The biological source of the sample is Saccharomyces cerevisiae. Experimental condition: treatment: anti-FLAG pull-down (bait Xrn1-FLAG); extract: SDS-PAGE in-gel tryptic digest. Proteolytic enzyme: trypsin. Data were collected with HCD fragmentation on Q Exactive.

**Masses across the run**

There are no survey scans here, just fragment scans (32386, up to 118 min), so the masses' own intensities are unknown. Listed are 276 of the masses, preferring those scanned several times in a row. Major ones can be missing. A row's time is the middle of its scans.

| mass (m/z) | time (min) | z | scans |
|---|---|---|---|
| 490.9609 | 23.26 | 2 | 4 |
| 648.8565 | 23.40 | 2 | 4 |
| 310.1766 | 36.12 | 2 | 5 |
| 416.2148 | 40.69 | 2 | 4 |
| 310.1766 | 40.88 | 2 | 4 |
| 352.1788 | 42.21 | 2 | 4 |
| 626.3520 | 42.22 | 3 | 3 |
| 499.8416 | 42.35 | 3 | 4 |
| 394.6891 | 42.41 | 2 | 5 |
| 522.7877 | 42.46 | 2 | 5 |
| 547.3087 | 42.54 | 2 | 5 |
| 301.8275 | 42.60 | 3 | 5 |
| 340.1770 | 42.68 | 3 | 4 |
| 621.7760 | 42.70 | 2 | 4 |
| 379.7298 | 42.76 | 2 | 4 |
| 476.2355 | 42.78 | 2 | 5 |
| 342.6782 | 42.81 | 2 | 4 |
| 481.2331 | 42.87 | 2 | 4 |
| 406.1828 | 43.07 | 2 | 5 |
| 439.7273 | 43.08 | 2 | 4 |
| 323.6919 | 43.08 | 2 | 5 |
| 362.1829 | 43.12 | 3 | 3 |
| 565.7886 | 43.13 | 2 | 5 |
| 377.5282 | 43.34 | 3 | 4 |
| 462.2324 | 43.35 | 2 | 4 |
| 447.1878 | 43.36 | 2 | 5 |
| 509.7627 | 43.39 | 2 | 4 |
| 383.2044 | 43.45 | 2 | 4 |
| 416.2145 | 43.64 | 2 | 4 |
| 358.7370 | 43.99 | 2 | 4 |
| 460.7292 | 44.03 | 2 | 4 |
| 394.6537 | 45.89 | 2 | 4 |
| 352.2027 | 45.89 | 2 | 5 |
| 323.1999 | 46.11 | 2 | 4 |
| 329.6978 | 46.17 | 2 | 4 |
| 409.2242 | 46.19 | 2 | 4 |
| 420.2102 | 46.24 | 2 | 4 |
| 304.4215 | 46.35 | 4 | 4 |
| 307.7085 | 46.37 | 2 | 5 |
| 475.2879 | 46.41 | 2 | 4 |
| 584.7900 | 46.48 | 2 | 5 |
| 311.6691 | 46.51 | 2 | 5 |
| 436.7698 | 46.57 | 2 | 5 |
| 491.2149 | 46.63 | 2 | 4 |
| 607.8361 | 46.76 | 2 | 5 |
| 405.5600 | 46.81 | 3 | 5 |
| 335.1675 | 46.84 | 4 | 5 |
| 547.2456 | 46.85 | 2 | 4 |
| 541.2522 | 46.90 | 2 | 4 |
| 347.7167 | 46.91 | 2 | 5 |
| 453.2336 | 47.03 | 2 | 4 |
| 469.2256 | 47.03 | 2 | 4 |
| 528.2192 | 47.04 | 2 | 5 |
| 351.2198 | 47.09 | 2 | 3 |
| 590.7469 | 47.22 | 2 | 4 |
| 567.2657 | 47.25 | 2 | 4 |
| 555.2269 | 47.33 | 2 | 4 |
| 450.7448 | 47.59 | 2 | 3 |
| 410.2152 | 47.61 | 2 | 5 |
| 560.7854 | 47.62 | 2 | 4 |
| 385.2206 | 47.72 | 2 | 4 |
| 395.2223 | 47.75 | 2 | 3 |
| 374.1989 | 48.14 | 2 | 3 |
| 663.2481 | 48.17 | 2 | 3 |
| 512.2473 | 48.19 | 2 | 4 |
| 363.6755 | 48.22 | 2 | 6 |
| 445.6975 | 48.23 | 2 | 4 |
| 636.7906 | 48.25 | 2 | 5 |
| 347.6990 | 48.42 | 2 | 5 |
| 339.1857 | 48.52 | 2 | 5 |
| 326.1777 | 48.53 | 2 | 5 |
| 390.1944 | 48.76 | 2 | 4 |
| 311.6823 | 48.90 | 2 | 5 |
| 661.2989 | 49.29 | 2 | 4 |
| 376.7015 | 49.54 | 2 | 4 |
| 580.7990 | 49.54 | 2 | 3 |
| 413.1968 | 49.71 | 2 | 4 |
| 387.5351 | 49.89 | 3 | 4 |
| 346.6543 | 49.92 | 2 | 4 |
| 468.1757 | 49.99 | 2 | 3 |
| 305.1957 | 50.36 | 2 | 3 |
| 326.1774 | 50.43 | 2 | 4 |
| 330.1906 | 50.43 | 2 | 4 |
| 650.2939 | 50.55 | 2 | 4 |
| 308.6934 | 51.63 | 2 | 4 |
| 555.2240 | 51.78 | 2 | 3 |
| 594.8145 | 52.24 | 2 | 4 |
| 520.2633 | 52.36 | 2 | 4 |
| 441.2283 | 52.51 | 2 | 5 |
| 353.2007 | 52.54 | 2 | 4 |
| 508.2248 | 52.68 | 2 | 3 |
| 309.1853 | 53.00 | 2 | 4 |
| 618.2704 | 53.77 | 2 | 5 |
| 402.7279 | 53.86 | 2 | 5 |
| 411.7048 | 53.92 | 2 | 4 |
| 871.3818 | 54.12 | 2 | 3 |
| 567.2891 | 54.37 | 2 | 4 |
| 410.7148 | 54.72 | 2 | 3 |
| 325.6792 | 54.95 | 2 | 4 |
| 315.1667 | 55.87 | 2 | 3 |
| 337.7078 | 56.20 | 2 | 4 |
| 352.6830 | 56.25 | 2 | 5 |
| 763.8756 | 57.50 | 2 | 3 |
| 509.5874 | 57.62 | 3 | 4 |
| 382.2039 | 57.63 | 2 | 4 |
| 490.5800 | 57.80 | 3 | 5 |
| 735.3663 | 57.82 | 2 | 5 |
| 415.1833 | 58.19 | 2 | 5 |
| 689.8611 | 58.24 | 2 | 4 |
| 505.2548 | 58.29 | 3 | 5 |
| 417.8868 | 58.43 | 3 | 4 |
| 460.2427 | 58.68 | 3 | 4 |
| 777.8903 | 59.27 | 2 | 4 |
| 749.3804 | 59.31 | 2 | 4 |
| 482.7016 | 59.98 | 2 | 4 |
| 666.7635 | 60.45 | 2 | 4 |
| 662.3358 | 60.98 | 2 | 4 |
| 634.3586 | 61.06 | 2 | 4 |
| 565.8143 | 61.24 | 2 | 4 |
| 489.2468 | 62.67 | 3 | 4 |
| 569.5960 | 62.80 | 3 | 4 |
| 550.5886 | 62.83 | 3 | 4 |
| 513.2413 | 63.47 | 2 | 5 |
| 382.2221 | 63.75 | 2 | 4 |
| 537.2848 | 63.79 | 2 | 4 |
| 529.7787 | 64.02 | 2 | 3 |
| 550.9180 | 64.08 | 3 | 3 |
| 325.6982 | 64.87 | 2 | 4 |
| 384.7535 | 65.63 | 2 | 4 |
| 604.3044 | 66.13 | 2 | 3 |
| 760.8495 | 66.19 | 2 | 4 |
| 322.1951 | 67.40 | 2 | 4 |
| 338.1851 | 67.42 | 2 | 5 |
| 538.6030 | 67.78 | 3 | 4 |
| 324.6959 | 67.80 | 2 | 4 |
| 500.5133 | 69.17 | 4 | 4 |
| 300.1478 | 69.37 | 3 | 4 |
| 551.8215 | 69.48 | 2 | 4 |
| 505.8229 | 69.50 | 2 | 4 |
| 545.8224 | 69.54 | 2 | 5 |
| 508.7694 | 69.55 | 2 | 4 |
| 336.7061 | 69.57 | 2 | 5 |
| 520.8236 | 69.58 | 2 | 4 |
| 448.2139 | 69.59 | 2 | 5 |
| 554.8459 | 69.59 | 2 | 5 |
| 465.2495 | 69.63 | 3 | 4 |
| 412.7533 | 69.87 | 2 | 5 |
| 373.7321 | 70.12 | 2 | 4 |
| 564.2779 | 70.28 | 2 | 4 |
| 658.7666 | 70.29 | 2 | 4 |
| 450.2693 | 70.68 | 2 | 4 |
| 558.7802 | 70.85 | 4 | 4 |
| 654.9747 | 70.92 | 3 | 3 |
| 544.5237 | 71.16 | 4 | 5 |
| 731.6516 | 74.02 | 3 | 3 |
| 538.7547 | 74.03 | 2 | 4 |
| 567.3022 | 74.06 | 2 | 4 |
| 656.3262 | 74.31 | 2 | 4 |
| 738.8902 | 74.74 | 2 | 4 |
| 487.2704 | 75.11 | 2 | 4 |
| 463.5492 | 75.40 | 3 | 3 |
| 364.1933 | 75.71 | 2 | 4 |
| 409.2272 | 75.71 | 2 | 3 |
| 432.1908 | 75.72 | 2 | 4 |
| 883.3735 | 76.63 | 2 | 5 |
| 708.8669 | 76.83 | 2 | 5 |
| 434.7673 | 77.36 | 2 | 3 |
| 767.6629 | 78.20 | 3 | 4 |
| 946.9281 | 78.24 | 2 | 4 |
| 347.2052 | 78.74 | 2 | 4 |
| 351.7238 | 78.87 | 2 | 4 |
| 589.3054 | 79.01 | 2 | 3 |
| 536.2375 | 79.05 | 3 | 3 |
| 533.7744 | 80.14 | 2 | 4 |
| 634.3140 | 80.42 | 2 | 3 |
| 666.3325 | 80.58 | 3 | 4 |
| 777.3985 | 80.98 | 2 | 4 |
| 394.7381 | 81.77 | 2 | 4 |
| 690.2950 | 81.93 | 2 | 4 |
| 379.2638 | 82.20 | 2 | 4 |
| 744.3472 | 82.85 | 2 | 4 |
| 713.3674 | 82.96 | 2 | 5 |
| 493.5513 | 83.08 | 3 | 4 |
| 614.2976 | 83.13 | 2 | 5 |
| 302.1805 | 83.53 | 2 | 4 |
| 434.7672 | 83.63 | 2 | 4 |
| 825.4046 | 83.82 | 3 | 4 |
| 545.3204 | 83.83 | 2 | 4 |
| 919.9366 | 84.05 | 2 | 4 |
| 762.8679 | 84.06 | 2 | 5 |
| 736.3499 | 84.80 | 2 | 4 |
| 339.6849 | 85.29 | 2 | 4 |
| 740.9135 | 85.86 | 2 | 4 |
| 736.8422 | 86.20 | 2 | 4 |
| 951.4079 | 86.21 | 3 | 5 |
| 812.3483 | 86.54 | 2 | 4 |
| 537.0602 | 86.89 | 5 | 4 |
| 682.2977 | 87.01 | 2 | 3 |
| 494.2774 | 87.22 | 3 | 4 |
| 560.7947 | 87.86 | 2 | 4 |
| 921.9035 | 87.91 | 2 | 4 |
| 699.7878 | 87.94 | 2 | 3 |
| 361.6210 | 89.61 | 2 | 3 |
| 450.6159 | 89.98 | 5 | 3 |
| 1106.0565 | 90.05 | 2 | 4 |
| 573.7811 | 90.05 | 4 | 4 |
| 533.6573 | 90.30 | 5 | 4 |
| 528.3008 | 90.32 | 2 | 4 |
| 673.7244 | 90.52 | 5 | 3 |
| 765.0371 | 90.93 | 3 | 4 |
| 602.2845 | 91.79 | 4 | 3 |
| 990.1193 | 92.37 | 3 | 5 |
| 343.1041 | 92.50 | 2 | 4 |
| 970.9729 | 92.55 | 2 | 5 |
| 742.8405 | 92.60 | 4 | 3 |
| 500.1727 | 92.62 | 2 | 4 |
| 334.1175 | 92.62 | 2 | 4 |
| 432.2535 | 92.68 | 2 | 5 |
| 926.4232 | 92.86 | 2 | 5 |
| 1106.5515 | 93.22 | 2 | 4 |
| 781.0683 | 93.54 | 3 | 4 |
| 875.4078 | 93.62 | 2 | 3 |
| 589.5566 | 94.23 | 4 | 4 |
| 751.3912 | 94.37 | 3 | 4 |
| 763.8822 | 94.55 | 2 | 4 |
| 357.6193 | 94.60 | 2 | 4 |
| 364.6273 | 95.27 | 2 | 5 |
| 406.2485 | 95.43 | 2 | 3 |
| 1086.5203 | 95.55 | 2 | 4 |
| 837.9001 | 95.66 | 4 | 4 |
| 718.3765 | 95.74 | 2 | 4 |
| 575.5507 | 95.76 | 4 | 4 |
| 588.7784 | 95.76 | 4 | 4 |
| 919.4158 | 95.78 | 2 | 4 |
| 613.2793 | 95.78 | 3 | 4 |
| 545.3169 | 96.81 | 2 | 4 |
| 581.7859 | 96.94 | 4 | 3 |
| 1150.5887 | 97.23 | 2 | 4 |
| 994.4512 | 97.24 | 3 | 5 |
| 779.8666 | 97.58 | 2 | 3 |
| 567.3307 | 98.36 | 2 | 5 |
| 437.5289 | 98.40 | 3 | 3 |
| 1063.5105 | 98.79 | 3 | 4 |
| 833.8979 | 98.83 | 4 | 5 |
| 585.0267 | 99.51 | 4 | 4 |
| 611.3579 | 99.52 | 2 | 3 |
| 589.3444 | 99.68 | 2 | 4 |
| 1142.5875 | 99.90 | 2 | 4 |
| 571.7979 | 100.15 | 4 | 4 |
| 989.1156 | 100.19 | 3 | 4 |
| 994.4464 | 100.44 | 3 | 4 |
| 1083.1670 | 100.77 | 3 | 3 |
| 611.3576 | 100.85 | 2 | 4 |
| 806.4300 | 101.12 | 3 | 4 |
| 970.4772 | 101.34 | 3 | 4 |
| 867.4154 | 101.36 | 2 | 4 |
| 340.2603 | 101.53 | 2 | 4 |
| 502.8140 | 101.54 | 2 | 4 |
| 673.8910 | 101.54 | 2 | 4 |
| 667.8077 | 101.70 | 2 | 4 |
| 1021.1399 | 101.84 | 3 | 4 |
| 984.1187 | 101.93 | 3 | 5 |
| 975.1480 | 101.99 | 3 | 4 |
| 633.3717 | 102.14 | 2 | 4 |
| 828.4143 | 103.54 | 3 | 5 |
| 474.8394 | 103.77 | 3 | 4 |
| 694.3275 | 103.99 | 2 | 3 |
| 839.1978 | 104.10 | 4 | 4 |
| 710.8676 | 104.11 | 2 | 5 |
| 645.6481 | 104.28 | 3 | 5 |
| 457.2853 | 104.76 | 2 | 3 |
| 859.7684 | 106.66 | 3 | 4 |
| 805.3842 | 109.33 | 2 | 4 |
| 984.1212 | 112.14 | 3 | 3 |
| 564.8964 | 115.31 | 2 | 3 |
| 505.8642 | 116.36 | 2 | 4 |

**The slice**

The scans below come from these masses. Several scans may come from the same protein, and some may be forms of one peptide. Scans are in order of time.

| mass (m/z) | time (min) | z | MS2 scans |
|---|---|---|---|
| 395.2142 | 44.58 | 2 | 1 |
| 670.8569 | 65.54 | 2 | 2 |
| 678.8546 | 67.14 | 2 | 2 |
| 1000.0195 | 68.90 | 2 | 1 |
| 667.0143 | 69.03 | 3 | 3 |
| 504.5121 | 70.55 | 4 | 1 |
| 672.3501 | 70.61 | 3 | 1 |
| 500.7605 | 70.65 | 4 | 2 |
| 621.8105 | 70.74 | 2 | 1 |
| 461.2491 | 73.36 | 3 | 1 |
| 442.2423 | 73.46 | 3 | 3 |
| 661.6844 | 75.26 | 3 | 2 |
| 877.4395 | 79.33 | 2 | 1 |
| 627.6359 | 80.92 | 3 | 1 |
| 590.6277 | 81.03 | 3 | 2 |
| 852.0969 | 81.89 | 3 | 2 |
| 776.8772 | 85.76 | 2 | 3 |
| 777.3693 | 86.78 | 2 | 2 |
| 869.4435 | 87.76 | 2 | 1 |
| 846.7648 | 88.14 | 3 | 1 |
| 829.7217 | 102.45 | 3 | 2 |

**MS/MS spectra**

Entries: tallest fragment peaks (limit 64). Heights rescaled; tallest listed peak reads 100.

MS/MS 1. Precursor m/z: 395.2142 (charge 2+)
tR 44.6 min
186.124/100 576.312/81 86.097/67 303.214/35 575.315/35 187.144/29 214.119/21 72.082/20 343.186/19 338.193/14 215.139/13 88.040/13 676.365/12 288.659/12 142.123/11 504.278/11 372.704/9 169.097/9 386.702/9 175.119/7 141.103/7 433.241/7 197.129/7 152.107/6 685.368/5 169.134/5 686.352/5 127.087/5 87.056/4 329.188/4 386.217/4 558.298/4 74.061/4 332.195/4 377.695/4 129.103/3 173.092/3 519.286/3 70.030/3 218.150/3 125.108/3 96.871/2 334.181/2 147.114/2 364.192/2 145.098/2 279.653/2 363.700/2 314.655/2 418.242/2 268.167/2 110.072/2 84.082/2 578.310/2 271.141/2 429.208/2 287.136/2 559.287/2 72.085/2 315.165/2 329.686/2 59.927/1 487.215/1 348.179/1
Putative peptide: NVGTDKR 0.99
From: RNA polymerase-associated protein RTF1 (RTF1, P53064)
Assignments: 72.08 [imm(V)]; 74.06 [imm(T)]; 84.08 [imm(K-NH3)]; 87.06 [a1]; 88.04 [imm(D)]; 175.12 [y1]; 186.12 [a2]; 214.12 [b2]; 271.14 [b3]; 279.65 [y5-H2O++]; 288.66 [y5++]; 303.21 [y2]; 329.19 [y6-H2O++]; 338.19 [y6++]; 386.70 [p-NH3++]; 418.24 [y3]; 487.22 [b5]; 519.29 [y4]; 558.30 [y5-H2O]; 559.29 [y5-NH3]; 576.31 [y5]

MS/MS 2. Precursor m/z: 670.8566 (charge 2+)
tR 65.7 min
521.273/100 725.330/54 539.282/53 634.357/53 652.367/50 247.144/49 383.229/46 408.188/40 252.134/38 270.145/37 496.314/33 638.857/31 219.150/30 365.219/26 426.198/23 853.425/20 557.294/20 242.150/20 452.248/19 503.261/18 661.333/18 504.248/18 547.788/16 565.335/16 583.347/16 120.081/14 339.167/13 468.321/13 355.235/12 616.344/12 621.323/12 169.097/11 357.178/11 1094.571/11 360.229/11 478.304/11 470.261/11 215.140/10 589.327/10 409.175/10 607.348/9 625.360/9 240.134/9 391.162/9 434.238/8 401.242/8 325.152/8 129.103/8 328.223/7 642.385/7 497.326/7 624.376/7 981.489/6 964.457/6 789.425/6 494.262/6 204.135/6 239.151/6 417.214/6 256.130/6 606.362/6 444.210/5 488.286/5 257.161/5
Putative peptide: VFLQKPYNM[Oxidation]GK 0.99
From: RNA polymerase-associated protein RTF1 (RTF1, P53064)
Assignments: 120.08 [imm(F)]; 129.10 [y1-H2O]; 204.14 [y2]; 219.15 [a2]; 247.14 [b2]; 360.23 [b3]; 488.29 [b4]; 503.26 [internal KPYN]; 547.79 [y9++]; 589.33 [y10-CH4SO++]; 621.32 [y10++]; 638.86 [p-CH4SO++]; 661.33 [y6-CH4SO]; 725.33 [y6]; 789.43 [y7-CH4SO]; 853.43 [y7]; 964.46 [y8-NH3]; 981.49 [y8]; 1094.57 [y9]

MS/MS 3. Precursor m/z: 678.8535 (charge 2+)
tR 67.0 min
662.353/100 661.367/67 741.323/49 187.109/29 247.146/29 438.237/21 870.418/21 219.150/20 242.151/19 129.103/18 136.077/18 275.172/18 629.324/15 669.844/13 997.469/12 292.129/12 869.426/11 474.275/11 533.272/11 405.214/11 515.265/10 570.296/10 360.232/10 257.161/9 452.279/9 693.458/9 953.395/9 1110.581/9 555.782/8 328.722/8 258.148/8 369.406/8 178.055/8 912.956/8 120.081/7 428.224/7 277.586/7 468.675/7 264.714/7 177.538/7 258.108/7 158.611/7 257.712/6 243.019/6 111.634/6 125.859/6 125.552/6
Against scan 2, the neutral mass is about 15.99 Da heavier. Recurring here: scan 2's b2 and b3. Moved by the same mass, divided by the ion's charge: that scan's y6 to 741.32, y7 to 869.43, y8 to 997.47, y9 to 1110.58, y9++ to 555.78.
Putative peptide: VFLQKPYNM[Dioxidation]GK 0.85
From: RNA polymerase-associated protein RTF1 (RTF1, P53064)
Assignments: 120.08 [imm(F)]; 129.10 [y1-H2O]; 136.08 [imm(Y)]; 187.11 [y2-NH3]; 219.15 [a2]; 247.15 [b2]; 360.23 [b3]; 555.78 [y9++]; 629.32 [y10++]; 669.84 [p-H2O++]; 741.32 [y6]; 869.43 [y7]; 997.47 [y8]; 1110.58 [y9]

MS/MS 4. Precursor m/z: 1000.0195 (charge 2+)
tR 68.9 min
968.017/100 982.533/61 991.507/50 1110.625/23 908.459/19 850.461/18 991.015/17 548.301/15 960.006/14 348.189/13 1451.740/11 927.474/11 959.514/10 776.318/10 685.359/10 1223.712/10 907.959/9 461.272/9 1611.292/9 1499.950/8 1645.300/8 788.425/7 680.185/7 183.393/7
Putative peptide: ALDNSQM[Oxidation]IKPSLHSLSNK 0.90
From: RNA polymerase-associated protein RTF1 (RTF1, P53064)
Assignments: 348.19 [y3]; 461.27 [y4]; 548.30 [y5]; 685.36 [y6]; 776.32 [b7]; 907.96 [y16++]; 908.46 [y16++ isotope]; 968.02 [p-CH4SO++]; 982.53 [y9]; 991.02 [p-H2O++]; 991.51 [p-NH3++]; 1110.63 [y10]; 1223.71 [y11]; 1451.74 [b13]

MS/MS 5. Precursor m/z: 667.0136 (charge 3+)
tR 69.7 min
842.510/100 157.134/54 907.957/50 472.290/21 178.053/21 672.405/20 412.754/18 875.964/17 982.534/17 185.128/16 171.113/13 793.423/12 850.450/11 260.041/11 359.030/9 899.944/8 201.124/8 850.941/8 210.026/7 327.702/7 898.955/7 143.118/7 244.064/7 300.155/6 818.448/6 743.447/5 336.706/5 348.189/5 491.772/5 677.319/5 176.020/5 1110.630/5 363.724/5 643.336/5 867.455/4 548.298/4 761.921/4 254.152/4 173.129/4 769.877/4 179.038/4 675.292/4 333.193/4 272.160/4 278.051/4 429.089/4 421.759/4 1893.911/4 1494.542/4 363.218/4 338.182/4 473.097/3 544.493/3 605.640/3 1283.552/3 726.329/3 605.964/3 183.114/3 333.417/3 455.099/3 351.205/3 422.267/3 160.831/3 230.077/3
Same neutral mass as scan 4, in a different charge state. Shared peaks include that scan's y3, y5, y9, y10 and y16++.
Putative peptide: ALDNSQM[Oxidation]IKPSLHSLSNK 0.90
From: RNA polymerase-associated protein RTF1 (RTF1, P53064)
Assignments: 157.13 [a2]; 185.13 [b2]; 272.16 [a3]; 300.16 [b3]; 338.18 [internal SLH]; 348.19 [y3]; 491.77 [y9++]; 548.30 [y5]; 605.64 [y16+++]; 643.34 [y17+++]; 769.88 [b14++]; 793.42 [y14++]; 818.45 [y15-CH4SO++]; 850.45 [y15++]; 875.96 [y16-CH4SO++]; 898.96 [y16-H2O++]; 907.96 [y16++]; 982.53 [y9]; 1110.63 [y10]

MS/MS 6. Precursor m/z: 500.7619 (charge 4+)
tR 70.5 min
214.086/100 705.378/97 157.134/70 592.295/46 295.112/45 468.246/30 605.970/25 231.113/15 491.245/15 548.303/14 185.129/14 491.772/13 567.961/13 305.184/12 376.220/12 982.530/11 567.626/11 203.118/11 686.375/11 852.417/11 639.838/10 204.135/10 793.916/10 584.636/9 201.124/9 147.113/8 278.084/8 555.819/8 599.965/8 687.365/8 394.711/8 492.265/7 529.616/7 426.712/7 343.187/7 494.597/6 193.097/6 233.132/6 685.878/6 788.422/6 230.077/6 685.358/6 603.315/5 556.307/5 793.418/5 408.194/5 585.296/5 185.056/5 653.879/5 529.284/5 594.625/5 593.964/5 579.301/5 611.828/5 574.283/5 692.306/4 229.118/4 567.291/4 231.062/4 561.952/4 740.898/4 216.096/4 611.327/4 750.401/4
Putative peptide: ALDNSQM[Oxidation]IKPSLHSLSNK as its M+1 isotope 0.55; alternatively ALDNSQ[Deamidated]M[Oxidation]IKPSLHSLSNK 0.20; alternatively ALDN[Deamidated]SQM[Oxidation]IKPSLHSLSNK 0.15
From: RNA polymerase-associated protein RTF1 (RTF1, P53064)
Assignments, assuming the first: 147.11 [y1]; 157.13 [a2]; 185.13 [b2]; 343.19 [y6++]; 491.77 [y9++]; 529.28 [y14+++]; 529.62 [y14+++ isotope]; 548.30 [y5]; 555.82 [y10++]; 567.29 [y15+++]; 567.63 [y15+++ isotope]; 567.96 [y15+++ 2nd isotope]; 592.30 [b11-H2O++]; 653.88 [y12-CH4SO++]; 685.36 [y6]; 685.88 [y12++]; 686.38 [y12++ isotope]; 740.90 [y13-H2O++]; 793.42 [y14++]; 793.92 [y14++ isotope]; 982.53 [y9]

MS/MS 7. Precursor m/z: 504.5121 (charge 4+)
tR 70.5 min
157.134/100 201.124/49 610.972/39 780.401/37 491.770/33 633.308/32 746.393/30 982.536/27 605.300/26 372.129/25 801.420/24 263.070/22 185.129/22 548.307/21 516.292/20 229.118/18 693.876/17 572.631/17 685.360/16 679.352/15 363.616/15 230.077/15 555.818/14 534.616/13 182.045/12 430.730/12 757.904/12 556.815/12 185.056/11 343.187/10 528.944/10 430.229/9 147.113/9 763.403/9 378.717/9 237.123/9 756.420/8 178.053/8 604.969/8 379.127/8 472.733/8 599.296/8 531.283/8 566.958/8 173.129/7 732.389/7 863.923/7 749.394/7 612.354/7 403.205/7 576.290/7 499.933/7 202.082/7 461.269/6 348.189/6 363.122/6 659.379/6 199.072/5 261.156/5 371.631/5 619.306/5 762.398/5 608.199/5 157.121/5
Compared with scan 4, this peptide measures about 15.99 Da heavier. Recurring here: scan 4's y3, y4, y5, y6 and y9.
Putative peptide: ALDNSQM[Dioxidation]IKPSLHSLSNK 0.90
From: RNA polymerase-associated protein RTF1 (RTF1, P53064)
Assignments: 147.11 [y1]; 157.13 [a2]; 173.13 [internal SL-CO]; 185.13 [b2]; 201.12 [internal SL]; 202.08 [internal NS]; 229.12 [internal LD]; 230.08 [internal DN]; 261.16 [y2]; 343.19 [y6++]; 348.19 [y3]; 379.13 [internal SQM[Dioxidation]]; 461.27 [y4]; 491.77 [y9++]; 531.28 [y5-NH3]; 534.62 [y14+++]; 548.31 [y5]; 555.82 [y10++]; 572.63 [y15+++]; 610.97 [y16+++]; 612.35 [y11++]; 685.36 [y6]; 693.88 [y12++]; 749.39 [y13-NH3++]; 757.90 [y13++]; 801.42 [y14++]; 982.54 [y9]

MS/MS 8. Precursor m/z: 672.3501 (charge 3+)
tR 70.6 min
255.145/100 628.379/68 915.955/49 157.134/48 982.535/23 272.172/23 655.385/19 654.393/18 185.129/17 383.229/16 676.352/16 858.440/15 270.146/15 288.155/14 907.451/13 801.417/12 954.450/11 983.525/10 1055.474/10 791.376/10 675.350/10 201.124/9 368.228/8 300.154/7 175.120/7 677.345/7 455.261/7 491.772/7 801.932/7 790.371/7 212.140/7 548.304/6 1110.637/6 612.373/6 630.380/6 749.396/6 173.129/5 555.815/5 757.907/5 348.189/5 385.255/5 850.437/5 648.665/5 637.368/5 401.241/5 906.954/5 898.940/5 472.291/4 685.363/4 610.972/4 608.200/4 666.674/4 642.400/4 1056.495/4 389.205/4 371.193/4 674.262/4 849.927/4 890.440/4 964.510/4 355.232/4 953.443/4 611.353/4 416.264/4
Same neutral mass as scan 7, in a different charge state and at about the same time. Shared peaks include that scan's y5, y6, y9, y9++, y10++, y13++, y14++ and y16+++.
Putative peptide: ALDNSQM[Dioxidation]IKPSLHSLSNK 0.85
From: RNA polymerase-associated protein RTF1 (RTF1, P53064)
Assignments: 157.13 [a2]; 185.13 [b2]; 270.15 [internal SLS-H2O]; 288.16 [internal SLS]; 300.15 [b3]; 348.19 [y3]; 491.77 [y9++]; 548.30 [y5]; 555.82 [y10++]; 610.97 [y16+++]; 648.67 [y17+++]; 666.67 [p-NH3+++]; 685.36 [y6]; 749.40 [y13-NH3++]; 757.91 [y13++]; 801.42 [y14++]; 849.93 [y15-NH3++]; 858.44 [y15++]; 906.95 [y16-H2O++]; 907.45 [y16-NH3++]; 915.96 [y16++]; 964.51 [y9-H2O]; 982.54 [y9]; 1110.64 [y10]

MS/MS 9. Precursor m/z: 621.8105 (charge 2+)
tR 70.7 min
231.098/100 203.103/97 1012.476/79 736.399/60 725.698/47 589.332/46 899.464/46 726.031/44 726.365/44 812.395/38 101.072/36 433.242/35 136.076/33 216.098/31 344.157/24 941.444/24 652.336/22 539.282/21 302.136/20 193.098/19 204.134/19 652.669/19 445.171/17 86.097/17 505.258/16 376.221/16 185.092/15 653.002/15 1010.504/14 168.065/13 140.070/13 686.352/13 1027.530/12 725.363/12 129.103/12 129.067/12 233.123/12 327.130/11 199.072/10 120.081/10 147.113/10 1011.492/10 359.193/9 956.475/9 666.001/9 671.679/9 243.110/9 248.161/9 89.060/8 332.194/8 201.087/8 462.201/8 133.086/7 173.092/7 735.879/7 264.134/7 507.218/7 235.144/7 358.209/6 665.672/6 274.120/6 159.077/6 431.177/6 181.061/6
Putative peptide: TNQYFGVTQGK 0.99
From: RNA polymerase-associated protein RTF1 (RTF1, P53064)
Assignments: 101.07 [imm(Q)]; 120.08 [imm(F)]; 129.10 [y1-H2O]; 136.08 [imm(Y)]; 147.11 [y1]; 199.07 [b2-NH3]; 204.13 [y2]; 216.10 [b2]; 327.13 [b3-NH3]; 332.19 [y3]; 344.16 [b3]; 433.24 [y4]; 505.26 [y9-H2O++]; 507.22 [b4]; 589.33 [y6]; 736.40 [y7]; 899.46 [y8]; 1010.50 [y9-NH3]; 1027.53 [y9]

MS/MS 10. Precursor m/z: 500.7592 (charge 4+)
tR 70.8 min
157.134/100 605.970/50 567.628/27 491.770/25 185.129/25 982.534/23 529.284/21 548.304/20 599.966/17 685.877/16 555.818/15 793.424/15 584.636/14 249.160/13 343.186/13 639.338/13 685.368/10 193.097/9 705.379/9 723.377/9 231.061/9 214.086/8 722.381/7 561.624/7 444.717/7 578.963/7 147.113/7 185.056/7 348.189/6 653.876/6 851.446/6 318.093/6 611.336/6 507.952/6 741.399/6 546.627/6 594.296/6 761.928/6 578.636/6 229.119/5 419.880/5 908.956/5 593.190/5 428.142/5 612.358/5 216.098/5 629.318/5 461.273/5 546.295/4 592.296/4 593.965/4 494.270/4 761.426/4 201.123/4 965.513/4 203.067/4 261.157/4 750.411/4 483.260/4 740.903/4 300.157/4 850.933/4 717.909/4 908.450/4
Compared with scan 4, the neutral mass is about 0.98 Da heavier. Shared peaks include scan 4's y3, y4, y5, y6 and y9. Moved by the same mass, divided by the ion's charge: that scan's y16++ to 908.45.
Putative peptide: ALDN[Deamidated]SQM[Oxidation]IKPSLHSLSNK 0.90; alternatively ALDNSQ[Deamidated]M[Oxidation]IKPSLHSLSNK 0.05
Too few site-determining ions to place the modification firmly.
From: RNA polymerase-associated protein RTF1 (RTF1, P53064)
Assignments, assuming the first: 147.11 [y1]; 157.13 [a2]; 185.06 [internal N[Deamidated]S-H2O]; 185.13 [b2]; 201.12 [internal SL]; 203.07 [internal N[Deamidated]S]; 216.10 [internal SQ]; 229.12 [internal LD]; 231.06 [internal DN[Deamidated]]; 261.16 [y2]; 300.16 [b3]; 318.09 [internal DN[Deamidated]S]; 343.19 [y6++]; 348.19 [y3]; 461.27 [y4]; 483.26 [y9-NH3++]; 491.77 [y9++]; 529.28 [y14+++]; 548.30 [y5]; 555.82 [y10++]; 567.63 [y15+++]; 605.97 [y16+++]; 612.36 [y11++]; 653.88 [y12-CH4SO++]; 685.37 [y6]; 685.88 [y12++]; 740.90 [y13-H2O++]; 741.40 [y13-NH3++]; 761.43 [y14-CH4SO++]; 761.93 [y14-CH4SO++ isotope]; 793.42 [y14++]; 850.93 [y15++]; 908.45 [y16++]; 908.96 [y16++ isotope]; 965.51 [y9-NH3]; 982.53 [y9]

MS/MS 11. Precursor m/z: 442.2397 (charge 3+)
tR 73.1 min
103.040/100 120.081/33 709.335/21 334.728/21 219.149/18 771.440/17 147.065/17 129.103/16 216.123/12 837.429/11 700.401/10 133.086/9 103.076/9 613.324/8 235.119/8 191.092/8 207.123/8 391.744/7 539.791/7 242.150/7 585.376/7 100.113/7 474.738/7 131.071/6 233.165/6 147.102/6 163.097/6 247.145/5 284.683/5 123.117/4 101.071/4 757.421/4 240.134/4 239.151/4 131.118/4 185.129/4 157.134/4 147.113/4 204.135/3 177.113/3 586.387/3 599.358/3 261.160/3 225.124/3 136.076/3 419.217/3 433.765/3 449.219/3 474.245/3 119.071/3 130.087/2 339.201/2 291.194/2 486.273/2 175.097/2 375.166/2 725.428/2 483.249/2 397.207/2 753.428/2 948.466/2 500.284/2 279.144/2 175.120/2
Against scan 2, this peptide measures about 16.00 Da lighter. Recurring here: that scan's b2 and y2. Moved by the same mass, divided by the ion's charge: that scan's y6 to 709.34, y7 to 837.43, y9++ to 539.79, y10++ to 613.32.
Putative peptide: VFLQKPYNMGK 0.99
From: RNA polymerase-associated protein RTF1 (RTF1, P53064)
Assignments: 101.07 [imm(Q)]; 120.08 [imm(F)]; 129.10 [y1-H2O]; 130.09 [y1-NH3]; 136.08 [imm(Y)]; 147.11 [y1]; 204.14 [y2]; 219.15 [a2]; 247.15 [b2]; 375.17 [internal PYN]; 419.22 [y7++]; 449.22 [y4]; 474.74 [y8-NH3++]; 483.25 [y8++]; 539.79 [y9++]; 599.36 [b5-NH3]; 613.32 [y10++]; 709.34 [y6]; 837.43 [y7]; 948.47 [y8-NH3]

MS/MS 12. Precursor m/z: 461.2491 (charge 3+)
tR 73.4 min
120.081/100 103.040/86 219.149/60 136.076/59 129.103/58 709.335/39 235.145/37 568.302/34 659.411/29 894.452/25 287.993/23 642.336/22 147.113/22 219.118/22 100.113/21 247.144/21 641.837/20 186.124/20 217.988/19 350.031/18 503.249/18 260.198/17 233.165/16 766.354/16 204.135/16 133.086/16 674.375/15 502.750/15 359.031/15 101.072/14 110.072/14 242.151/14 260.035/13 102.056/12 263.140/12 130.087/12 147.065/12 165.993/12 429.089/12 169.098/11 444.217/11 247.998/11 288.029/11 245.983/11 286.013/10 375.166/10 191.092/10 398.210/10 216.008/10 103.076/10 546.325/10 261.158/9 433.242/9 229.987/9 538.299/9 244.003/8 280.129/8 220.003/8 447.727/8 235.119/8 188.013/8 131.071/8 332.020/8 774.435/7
Compared with scan 11, this peptide measures about 57.03 Da heavier. Recurring here: scan 11's b2, y1, y2 and y6. Moved by the same mass, divided by the ion's charge: scan 11's y7 to 894.45, y7++ to 447.73, y9++ to 568.30, y10++ to 641.84.
Putative peptide: VFLQK[Carbamidomethyl]PYNMGK 0.65; alternatively VFLQKPYNM[Carbamidomethyl]GK 0.05
Too few site-determining ions to place the modification firmly.
From: RNA polymerase-associated protein RTF1 (RTF1, P53064), if the peptide is right
Assignments, assuming the first: 101.07 [imm(Q)]; 120.08 [imm(F)]; 129.10 [y1-H2O]; 130.09 [y1-NH3]; 136.08 [imm(Y)]; 147.11 [y1]; 186.12 [y2-H2O]; 204.14 [y2]; 219.15 [a2]; 247.14 [b2]; 375.17 [internal PYN]; 447.73 [y7++]; 503.25 [y8-NH3++]; 568.30 [y9++]; 641.84 [y10++]; 642.34 [y10++ isotope]; 709.34 [y6]; 894.45 [y7]

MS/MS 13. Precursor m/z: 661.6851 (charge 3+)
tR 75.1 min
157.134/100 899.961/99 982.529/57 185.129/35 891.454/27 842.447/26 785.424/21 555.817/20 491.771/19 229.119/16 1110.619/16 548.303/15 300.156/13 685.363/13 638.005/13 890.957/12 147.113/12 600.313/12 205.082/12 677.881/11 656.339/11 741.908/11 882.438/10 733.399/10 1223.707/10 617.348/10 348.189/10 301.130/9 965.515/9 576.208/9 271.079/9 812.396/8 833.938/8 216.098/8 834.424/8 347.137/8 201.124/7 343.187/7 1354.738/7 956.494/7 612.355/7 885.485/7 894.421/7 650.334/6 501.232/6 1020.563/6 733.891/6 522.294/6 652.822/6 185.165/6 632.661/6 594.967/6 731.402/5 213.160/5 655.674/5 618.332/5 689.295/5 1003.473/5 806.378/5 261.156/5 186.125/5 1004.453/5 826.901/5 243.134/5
Relative to scan 5, the neutral mass is about 15.99 Da lighter. Recurring here: scan 5's b2, b3, y3, y5, y9, y9++ and y10. Moved by the same mass, divided by the ion's charge: scan 5's y14++ to 785.42, y15++ to 842.45, y16++ to 899.96, y16+++ to 600.31, y17+++ to 638.01.
Putative peptide: ALDNSQMIKPSLHSLSNK 0.99
From: RNA polymerase-associated protein RTF1 (RTF1, P53064)
Assignments: 147.11 [y1]; 157.13 [a2]; 185.13 [b2]; 201.12 [internal SL]; 216.10 [internal SQ]; 229.12 [internal LD]; 261.16 [y2]; 300.16 [b3]; 343.19 [y6++]; 347.14 [internal SQM]; 348.19 [y3]; 491.77 [y9++]; 501.23 [b5]; 548.30 [y5]; 555.82 [y10++]; 600.31 [y16+++]; 612.36 [y11++]; 638.01 [y17+++]; 655.67 [p-H2O+++]; 677.88 [y12++]; 685.36 [y6]; 733.40 [y13-NH3++]; 741.91 [y13++]; 785.42 [y14++]; 833.94 [y15-NH3++]; 842.45 [y15++]; 885.49 [y8]; 890.96 [y16-H2O++]; 891.45 [y16-NH3++]; 899.96 [y16++]; 956.49 [y17++]; 965.52 [y9-NH3]; 982.53 [y9]; 1110.62 [y10]; 1223.71 [y11]

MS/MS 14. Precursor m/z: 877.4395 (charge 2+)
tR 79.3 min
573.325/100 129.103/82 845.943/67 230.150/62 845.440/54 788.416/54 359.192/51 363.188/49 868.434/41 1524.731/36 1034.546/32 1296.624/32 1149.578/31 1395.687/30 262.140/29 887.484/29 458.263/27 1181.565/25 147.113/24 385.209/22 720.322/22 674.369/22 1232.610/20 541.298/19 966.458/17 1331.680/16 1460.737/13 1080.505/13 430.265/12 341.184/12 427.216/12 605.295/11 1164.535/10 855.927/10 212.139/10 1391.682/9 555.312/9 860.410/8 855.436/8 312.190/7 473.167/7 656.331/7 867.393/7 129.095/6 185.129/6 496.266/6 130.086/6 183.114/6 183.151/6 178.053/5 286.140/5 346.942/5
Putative peptide: TKEVM[Oxidation]DFVNTPLTDK 0.99
From: RNA polymerase-associated protein RTF1 (RTF1, P53064)
Assignments: 129.10 [y1-H2O]; 130.09 [y1-NH3]; 147.11 [y1]; 212.14 [b2-H2O]; 230.15 [b2]; 262.14 [y2]; 312.19 [internal TPL]; 341.18 [b3-H2O]; 359.19 [b3]; 363.19 [y3]; 427.22 [internal PLTD]; 430.27 [a4]; 458.26 [b4]; 541.30 [b5-CH4SO]; 555.31 [y5-H2O]; 573.33 [y5]; 605.30 [b5]; 674.37 [y6]; 720.32 [b6]; 788.42 [y7]; 845.44 [p-CH4SO++]; 845.94 [p-CH4SO++ isotope]; 867.39 [b7]; 868.43 [p-H2O++]; 887.48 [y8]; 966.46 [b8]; 1034.55 [y9]; 1080.51 [b9]; 1149.58 [y10]; 1164.54 [b10-NH3]; 1181.57 [b10]; 1232.61 [y11-CH4SO]; 1296.62 [y11]; 1331.68 [y12-CH4SO]; 1391.68 [b12]; 1395.69 [y12]; 1460.74 [y13-CH4SO]; 1524.73 [y13]

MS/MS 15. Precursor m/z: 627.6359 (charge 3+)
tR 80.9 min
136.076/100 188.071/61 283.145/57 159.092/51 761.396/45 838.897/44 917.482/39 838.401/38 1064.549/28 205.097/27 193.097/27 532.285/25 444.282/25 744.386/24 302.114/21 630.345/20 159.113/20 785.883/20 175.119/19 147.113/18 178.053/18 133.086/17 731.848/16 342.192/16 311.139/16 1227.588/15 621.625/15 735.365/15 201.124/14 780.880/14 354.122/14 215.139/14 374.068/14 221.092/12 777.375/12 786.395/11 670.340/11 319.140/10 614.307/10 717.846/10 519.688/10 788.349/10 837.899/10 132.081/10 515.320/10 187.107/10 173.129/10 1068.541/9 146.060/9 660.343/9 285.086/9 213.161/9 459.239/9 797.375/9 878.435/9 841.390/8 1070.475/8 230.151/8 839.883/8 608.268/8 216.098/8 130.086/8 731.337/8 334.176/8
Putative peptide: FYTNQYFGVTQGK[Carbamidomethyl]DR 0.50; alternatively FYTNQYFGVTQGKD[Carbamidomethyl]R 0.25
Too few site-determining ions to place the modification firmly.
From: RNA polymerase-associated protein RTF1 (RTF1, P53064), if the peptide is right
Assignments, assuming the first: 136.08 [imm(Y)]; 175.12 [y1]; 283.15 [a2]; 311.14 [b2]; 459.24 [y8++]; 532.29 [y4]; 614.31 [y10++]; 621.63 [p-H2O+++]; 660.34 [y5]; 735.37 [y12++]; 761.40 [y6]; 777.38 [y13-NH3++]; 785.88 [y13++]; 917.48 [y8]; 1064.55 [y9]

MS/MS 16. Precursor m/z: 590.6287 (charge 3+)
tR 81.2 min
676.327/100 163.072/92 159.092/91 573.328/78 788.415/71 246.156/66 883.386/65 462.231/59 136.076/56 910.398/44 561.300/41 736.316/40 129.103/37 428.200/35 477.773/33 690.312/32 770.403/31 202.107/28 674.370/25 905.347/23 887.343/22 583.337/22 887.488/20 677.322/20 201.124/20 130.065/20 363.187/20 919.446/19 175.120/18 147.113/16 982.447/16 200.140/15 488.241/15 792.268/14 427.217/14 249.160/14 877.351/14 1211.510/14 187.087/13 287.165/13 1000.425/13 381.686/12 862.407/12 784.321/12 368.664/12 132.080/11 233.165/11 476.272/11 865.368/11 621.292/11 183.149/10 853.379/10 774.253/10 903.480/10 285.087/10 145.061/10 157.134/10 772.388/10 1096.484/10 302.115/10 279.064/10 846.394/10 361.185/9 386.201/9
Against scan 14, the neutral mass is about 16.00 Da heavier. Recurring here: scan 14's y1, y3, y5, y6, y7 and y8. Shifted by that mass: scan 14's b5 to 621.29, b6 to 736.32, b7 to 883.39, b8 to 982.45, b9 to 1096.48.
Putative peptide: TKEVM[Dioxidation]DFVNTPLTDK 0.85
From: RNA polymerase-associated protein RTF1 (RTF1, P53064)
Assignments: 129.10 [y1-H2O]; 147.11 [y1]; 287.17 [y5++]; 361.19 [internal FVN]; 363.19 [y3]; 368.66 [b6++]; 386.20 [y7-NH3++]; 427.22 [internal PLTD]; 462.23 [internal FVNT]; 476.27 [y4]; 573.33 [y5]; 621.29 [b5]; 674.37 [y6]; 736.32 [b6]; 770.40 [y7-H2O]; 788.42 [y7]; 865.37 [b7-H2O]; 883.39 [b7]; 887.49 [y8]; 982.45 [b8]; 1096.48 [b9]

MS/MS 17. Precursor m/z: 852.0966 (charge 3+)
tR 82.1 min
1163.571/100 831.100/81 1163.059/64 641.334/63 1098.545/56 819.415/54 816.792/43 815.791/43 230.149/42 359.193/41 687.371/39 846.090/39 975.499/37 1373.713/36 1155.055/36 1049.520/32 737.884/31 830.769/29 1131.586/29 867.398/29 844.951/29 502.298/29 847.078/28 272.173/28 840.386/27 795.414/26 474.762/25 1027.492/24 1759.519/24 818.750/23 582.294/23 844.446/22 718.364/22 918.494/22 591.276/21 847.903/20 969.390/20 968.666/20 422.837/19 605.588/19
Against scan 14, this peptide measures about 800.40 Da heavier. Shared peaks include scan 14's b2, b3 and b7. Shifted by that mass: that scan's y3 to 1163.57 (y10 here), y5 to 1373.71 (y12 here).
Putative peptide: TKEVM[Oxidation]DFVNTPLTDKTTDEVVR 0.90
From: RNA polymerase-associated protein RTF1 (RTF1, P53064)
Assignments: 230.15 [b2]; 359.19 [b3]; 502.30 [y4]; 582.29 [y10++]; 591.28 [b10++]; 687.37 [y12++]; 718.36 [y6]; 737.88 [y13++]; 819.42 [y7]; 844.45 [y15++]; 844.95 [y15++ isotope]; 846.09 [p-H2O+++]; 867.40 [b7]; 975.50 [y17++]; 1098.55 [y19++]; 1163.06 [y20++]; 1163.57 [y10]; 1373.71 [y12]

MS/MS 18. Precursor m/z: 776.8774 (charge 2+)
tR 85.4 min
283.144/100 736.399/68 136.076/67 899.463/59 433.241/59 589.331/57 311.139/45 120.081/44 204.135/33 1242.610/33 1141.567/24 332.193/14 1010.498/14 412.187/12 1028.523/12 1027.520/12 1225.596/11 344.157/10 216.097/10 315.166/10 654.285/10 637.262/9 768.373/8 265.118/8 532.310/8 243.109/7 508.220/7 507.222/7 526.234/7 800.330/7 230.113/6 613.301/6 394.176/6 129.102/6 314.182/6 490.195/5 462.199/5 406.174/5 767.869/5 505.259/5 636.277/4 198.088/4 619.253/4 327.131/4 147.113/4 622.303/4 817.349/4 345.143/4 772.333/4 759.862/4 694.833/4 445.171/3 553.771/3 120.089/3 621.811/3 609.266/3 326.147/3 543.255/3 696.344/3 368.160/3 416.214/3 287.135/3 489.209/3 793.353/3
Against scan 9, the neutral mass is about 310.13 Da heavier. Shared peaks include scan 9's y1, y2, y3, y4, y6, y7, y8 and y9. Shifted by that mass: that scan's b2 to 526.23 (b4 here), b3 to 654.29 (b5 here), b4 to 817.35 (b6 here).
Putative peptide: FYTNQYFGVTQGK 0.99
From: RNA polymerase-associated protein RTF1 (RTF1, P53064)
Assignments: 120.08 [imm(F)]; 129.10 [y1-H2O]; 136.08 [imm(Y)]; 147.11 [y1]; 198.09 [internal TN-H2O]; 204.14 [y2]; 216.10 [internal TN]; 230.11 [internal TQ]; 243.11 [internal NQ]; 265.12 [internal YT]; 283.14 [a2]; 287.14 [internal TQG]; 311.14 [b2]; 314.18 [y3-H2O]; 315.17 [y3-NH3]; 326.15 [internal TNQ-H2O]; 332.19 [y3]; 344.16 [internal TNQ]; 368.16 [internal YFG]; 394.18 [b3-H2O]; 406.17 [internal NQY]; 412.19 [b3]; 416.21 [y4-NH3]; 433.24 [y4]; 505.26 [y9-H2O++]; 507.22 [internal YTNQ]; 508.22 [b4-H2O]; 526.23 [b4]; 532.31 [y5]; 589.33 [y6]; 613.30 [y11-NH3++]; 621.81 [y11++]; 636.28 [b5-H2O]; 637.26 [b5-NH3]; 654.29 [b5]; 694.83 [y12-NH3++]; 736.40 [y7]; 767.87 [p-H2O++]; 768.37 [p-H2O++ isotope]; 800.33 [b6-NH3]; 817.35 [b6]; 899.46 [y8]; 1010.50 [y9-NH3]; 1027.52 [y9]; 1028.52 [y9 isotope]; 1141.57 [y10]; 1225.60 [y11-NH3]; 1242.61 [y11]

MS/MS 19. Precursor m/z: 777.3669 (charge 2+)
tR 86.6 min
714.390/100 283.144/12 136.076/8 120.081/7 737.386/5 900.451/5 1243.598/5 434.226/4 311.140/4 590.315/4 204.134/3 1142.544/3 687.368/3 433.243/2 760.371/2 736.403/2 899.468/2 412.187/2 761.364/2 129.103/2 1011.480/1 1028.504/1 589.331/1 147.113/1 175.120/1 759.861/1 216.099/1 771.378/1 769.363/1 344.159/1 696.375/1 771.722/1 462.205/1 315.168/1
Compared with scan 18, the neutral mass is about 0.98 Da heavier. The peaks in common include scan 18's b2, b3, y1 and y2. Moved by the same mass: scan 18's y4 to 434.23, y6 to 590.32, y7 to 737.39, y8 to 900.45, y9 to 1028.50.
Putative peptide: FYTNQYFGVTQ[Deamidated]GK 0.90
From: RNA polymerase-associated protein RTF1 (RTF1, P53064)
Assignments: 120.08 [imm(F)]; 129.10 [y1-H2O]; 136.08 [imm(Y)]; 147.11 [y1]; 204.13 [y2]; 283.14 [a2]; 311.14 [b2]; 315.17 [y3-H2O]; 344.16 [internal TNQ]; 412.19 [b3]; 434.23 [y4]; 590.32 [y6]; 737.39 [y7]; 900.45 [y8]; 1011.48 [y9-NH3]; 1028.50 [y9]; 1142.54 [y10]; 1243.60 [y11]

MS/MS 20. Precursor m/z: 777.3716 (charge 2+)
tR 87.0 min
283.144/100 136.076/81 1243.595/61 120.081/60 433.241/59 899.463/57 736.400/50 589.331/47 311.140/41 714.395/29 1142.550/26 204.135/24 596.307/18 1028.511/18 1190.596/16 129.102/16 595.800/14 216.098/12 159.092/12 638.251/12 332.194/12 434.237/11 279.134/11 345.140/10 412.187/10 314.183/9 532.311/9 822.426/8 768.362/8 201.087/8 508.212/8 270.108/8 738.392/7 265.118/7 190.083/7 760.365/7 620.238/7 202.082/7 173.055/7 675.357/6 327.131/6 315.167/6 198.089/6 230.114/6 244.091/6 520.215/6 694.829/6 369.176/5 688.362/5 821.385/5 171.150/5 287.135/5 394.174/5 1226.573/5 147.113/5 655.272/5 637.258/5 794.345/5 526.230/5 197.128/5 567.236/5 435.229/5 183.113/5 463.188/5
The same precursor as scan 19 and at about the same time. A modification may sit on another residue here, which would move the fragments between the two sites. Shared peaks include scan 19's b2, b3, y1, y2, y9, y10 and y11.
Putative peptide: FYTNQ[Deamidated]YFGVTQGK 0.99
From: RNA polymerase-associated protein RTF1 (RTF1, P53064)
Assignments: 120.08 [imm(F)]; 129.10 [y1-H2O]; 136.08 [imm(Y)]; 147.11 [y1]; 198.09 [internal TN-H2O]; 204.14 [y2]; 216.10 [internal TN]; 230.11 [internal TQ]; 244.09 [internal NQ[Deamidated]]; 265.12 [internal YT]; 283.14 [a2]; 287.14 [internal TQG]; 311.14 [b2]; 314.18 [y3-H2O]; 315.17 [y3-NH3]; 327.13 [internal TNQ[Deamidated]-H2O]; 332.19 [y3]; 345.14 [internal TNQ[Deamidated]]; 394.17 [b3-H2O]; 412.19 [b3]; 433.24 [y4]; 526.23 [b4]; 532.31 [y5]; 589.33 [y6]; 637.26 [b5-H2O]; 638.25 [b5-NH3]; 655.27 [b5]; 694.83 [y12-H2O++]; 736.40 [y7]; 768.36 [p-H2O++]; 899.46 [y8]; 1028.51 [y9]; 1142.55 [y10]; 1226.57 [y11-NH3]; 1243.60 [y11]

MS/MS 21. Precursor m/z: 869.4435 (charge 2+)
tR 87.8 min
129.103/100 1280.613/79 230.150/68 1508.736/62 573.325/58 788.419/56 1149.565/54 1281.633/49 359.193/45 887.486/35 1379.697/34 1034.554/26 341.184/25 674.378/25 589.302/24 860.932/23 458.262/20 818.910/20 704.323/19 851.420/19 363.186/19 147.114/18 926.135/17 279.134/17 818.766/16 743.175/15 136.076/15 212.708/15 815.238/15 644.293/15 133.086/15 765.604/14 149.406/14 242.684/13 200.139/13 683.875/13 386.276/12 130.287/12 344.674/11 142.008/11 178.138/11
Compared with scan 14, the neutral mass is about 15.99 Da lighter. Shared peaks include that scan's y1, y3, y5, y6, y7, y8, y9 and y10. Shifted by that mass: that scan's b5 to 589.30, b6 to 704.32, y11 to 1280.61, y12 to 1379.70, y13 to 1508.74.
Putative peptide: TKEVMDFVNTPLTDK 0.99
From: RNA polymerase-associated protein RTF1 (RTF1, P53064)
Assignments: 129.10 [y1-H2O]; 147.11 [y1]; 230.15 [b2]; 341.18 [b3-H2O]; 359.19 [b3]; 363.19 [y3]; 458.26 [b4]; 573.33 [y5]; 589.30 [b5]; 674.38 [y6]; 704.32 [b6]; 788.42 [y7]; 818.91 [y14++]; 860.93 [p-NH3++]; 887.49 [y8]; 1034.55 [y9]; 1149.57 [y10]; 1280.61 [y11]; 1379.70 [y12]; 1508.74 [y13]

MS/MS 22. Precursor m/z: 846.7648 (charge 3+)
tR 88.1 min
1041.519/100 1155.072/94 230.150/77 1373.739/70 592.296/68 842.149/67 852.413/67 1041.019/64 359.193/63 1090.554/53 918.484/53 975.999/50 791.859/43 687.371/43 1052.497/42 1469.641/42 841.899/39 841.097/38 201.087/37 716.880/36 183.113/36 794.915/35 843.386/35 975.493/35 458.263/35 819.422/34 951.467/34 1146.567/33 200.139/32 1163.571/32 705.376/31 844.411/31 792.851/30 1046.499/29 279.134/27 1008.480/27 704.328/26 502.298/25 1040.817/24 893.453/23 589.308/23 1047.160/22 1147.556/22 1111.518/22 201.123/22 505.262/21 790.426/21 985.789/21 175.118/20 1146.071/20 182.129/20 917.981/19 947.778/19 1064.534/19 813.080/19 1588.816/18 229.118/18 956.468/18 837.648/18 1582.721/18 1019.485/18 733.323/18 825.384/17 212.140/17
Compared with scan 17, this peptide measures about 16.00 Da lighter. Shared peaks include that scan's b2, b3, y4, y7, y12, y12++ and y17++. Moved by the same mass, divided by the ion's charge: that scan's y19++ to 1090.55, y20++ to 1155.07.
Putative peptide: TKEVMDFVNTPLTDKTTDEVVR 0.99
From: RNA polymerase-associated protein RTF1 (RTF1, P53064)
Assignments: 175.12 [y1]; 201.12 [internal EV-CO]; 212.14 [b2-H2O]; 229.12 [internal EV]; 230.15 [b2]; 359.19 [b3]; 458.26 [b4]; 502.30 [y4]; 589.31 [b5]; 687.37 [y12++]; 704.33 [b6]; 794.92 [y14++]; 813.08 [y21+++]; 819.42 [y7]; 841.10 [p-NH3+++]; 917.98 [y16++]; 975.49 [y17++]; 976.00 [y17++ isotope]; 1041.02 [y18++]; 1041.52 [y18++ isotope]; 1046.50 [b9-H2O]; 1090.55 [y19++]; 1146.07 [y20-H2O++]; 1146.57 [y10-NH3]; 1147.56 [b10-H2O]; 1155.07 [y20++]; 1373.74 [y12]; 1588.82 [y14]

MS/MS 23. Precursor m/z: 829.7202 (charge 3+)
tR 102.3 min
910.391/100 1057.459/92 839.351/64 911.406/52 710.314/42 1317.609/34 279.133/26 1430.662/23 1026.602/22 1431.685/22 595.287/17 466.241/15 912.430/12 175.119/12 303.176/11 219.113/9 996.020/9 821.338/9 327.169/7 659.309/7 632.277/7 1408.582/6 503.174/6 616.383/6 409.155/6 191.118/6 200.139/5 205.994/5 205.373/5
Putative peptide: KVFQMNYFSDGLFAEDEYQR 0.90
From: RNA polymerase-associated protein RTF1 (RTF1, P53064)
Assignments: 175.12 [y1]; 191.12 [internal FA-CO]; 219.11 [internal FA]; 303.18 [y2]; 409.16 [internal MNY]; 466.24 [y3]; 595.29 [y4]; 659.31 [b11++]; 710.31 [y5]; 821.34 [y6-H2O]; 839.35 [y6]; 910.39 [y7]; 1057.46 [y8]; 1317.61 [b11]; 1430.66 [b12]

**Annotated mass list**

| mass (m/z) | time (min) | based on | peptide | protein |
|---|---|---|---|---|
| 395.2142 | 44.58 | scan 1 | NVGTDKR | RTF1 |
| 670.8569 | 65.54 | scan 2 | VFLQKPYNM[Oxidation]GK | RTF1 |
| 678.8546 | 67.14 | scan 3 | VFLQKPYNM[Dioxidation]GK | RTF1 |
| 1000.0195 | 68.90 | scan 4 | ALDNSQM[Oxidation]IKPSLHSLSNK | RTF1 |
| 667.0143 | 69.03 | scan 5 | ALDNSQM[Oxidation]IKPSLHSLSNK | RTF1 |
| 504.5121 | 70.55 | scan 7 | ALDNSQM[Dioxidation]IKPSLHSLSNK | RTF1 |
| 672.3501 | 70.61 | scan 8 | ALDNSQM[Dioxidation]IKPSLHSLSNK | RTF1 |
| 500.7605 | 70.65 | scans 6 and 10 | ALDN[Deamidated]SQM[Oxidation]IKPSLHSLSNK (site uncertain) | RTF1 |
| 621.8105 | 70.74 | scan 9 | TNQYFGVTQGK | RTF1 |
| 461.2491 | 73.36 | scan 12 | VFLQK[Carbamidomethyl]PYNMGK (uncertain) | RTF1, if the peptide is right |
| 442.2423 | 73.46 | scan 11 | VFLQKPYNMGK | RTF1 |
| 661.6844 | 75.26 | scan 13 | ALDNSQMIKPSLHSLSNK | RTF1 |
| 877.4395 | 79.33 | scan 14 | TKEVM[Oxidation]DFVNTPLTDK | RTF1 |
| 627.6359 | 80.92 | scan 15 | FYTNQYFGVTQGK[Carbamidomethyl]DR (only a guess) | RTF1, if the peptide is right |
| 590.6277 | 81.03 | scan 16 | TKEVM[Dioxidation]DFVNTPLTDK | RTF1 |
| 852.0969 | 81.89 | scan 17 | TKEVM[Oxidation]DFVNTPLTDKTTDEVVR | RTF1 |
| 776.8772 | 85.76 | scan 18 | FYTNQYFGVTQGK | RTF1 |
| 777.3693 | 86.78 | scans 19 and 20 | FYTNQ[Deamidated]YFGVTQGK | RTF1 |
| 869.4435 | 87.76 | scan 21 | TKEVMDFVNTPLTDK | RTF1 |
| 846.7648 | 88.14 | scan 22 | TKEVMDFVNTPLTDKTTDEVVR | RTF1 |
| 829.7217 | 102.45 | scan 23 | KVFQMNYFSDGLFAEDEYQR | RTF1 |

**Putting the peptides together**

- Scans 1, 2, 3, 4, 5, 6, 7, 8, 9, 10, 11, 13, 14, 16, 17, 18, 19, 20, 21, 22 and 23: 8 peptides of RNA polymerase-associated protein RTF1 (RTF1, P53064). These scans cover residues 275-281, 295-318, 321-340 and 344-383 of its 558 residues. Scans 12 and 15 may belong here too.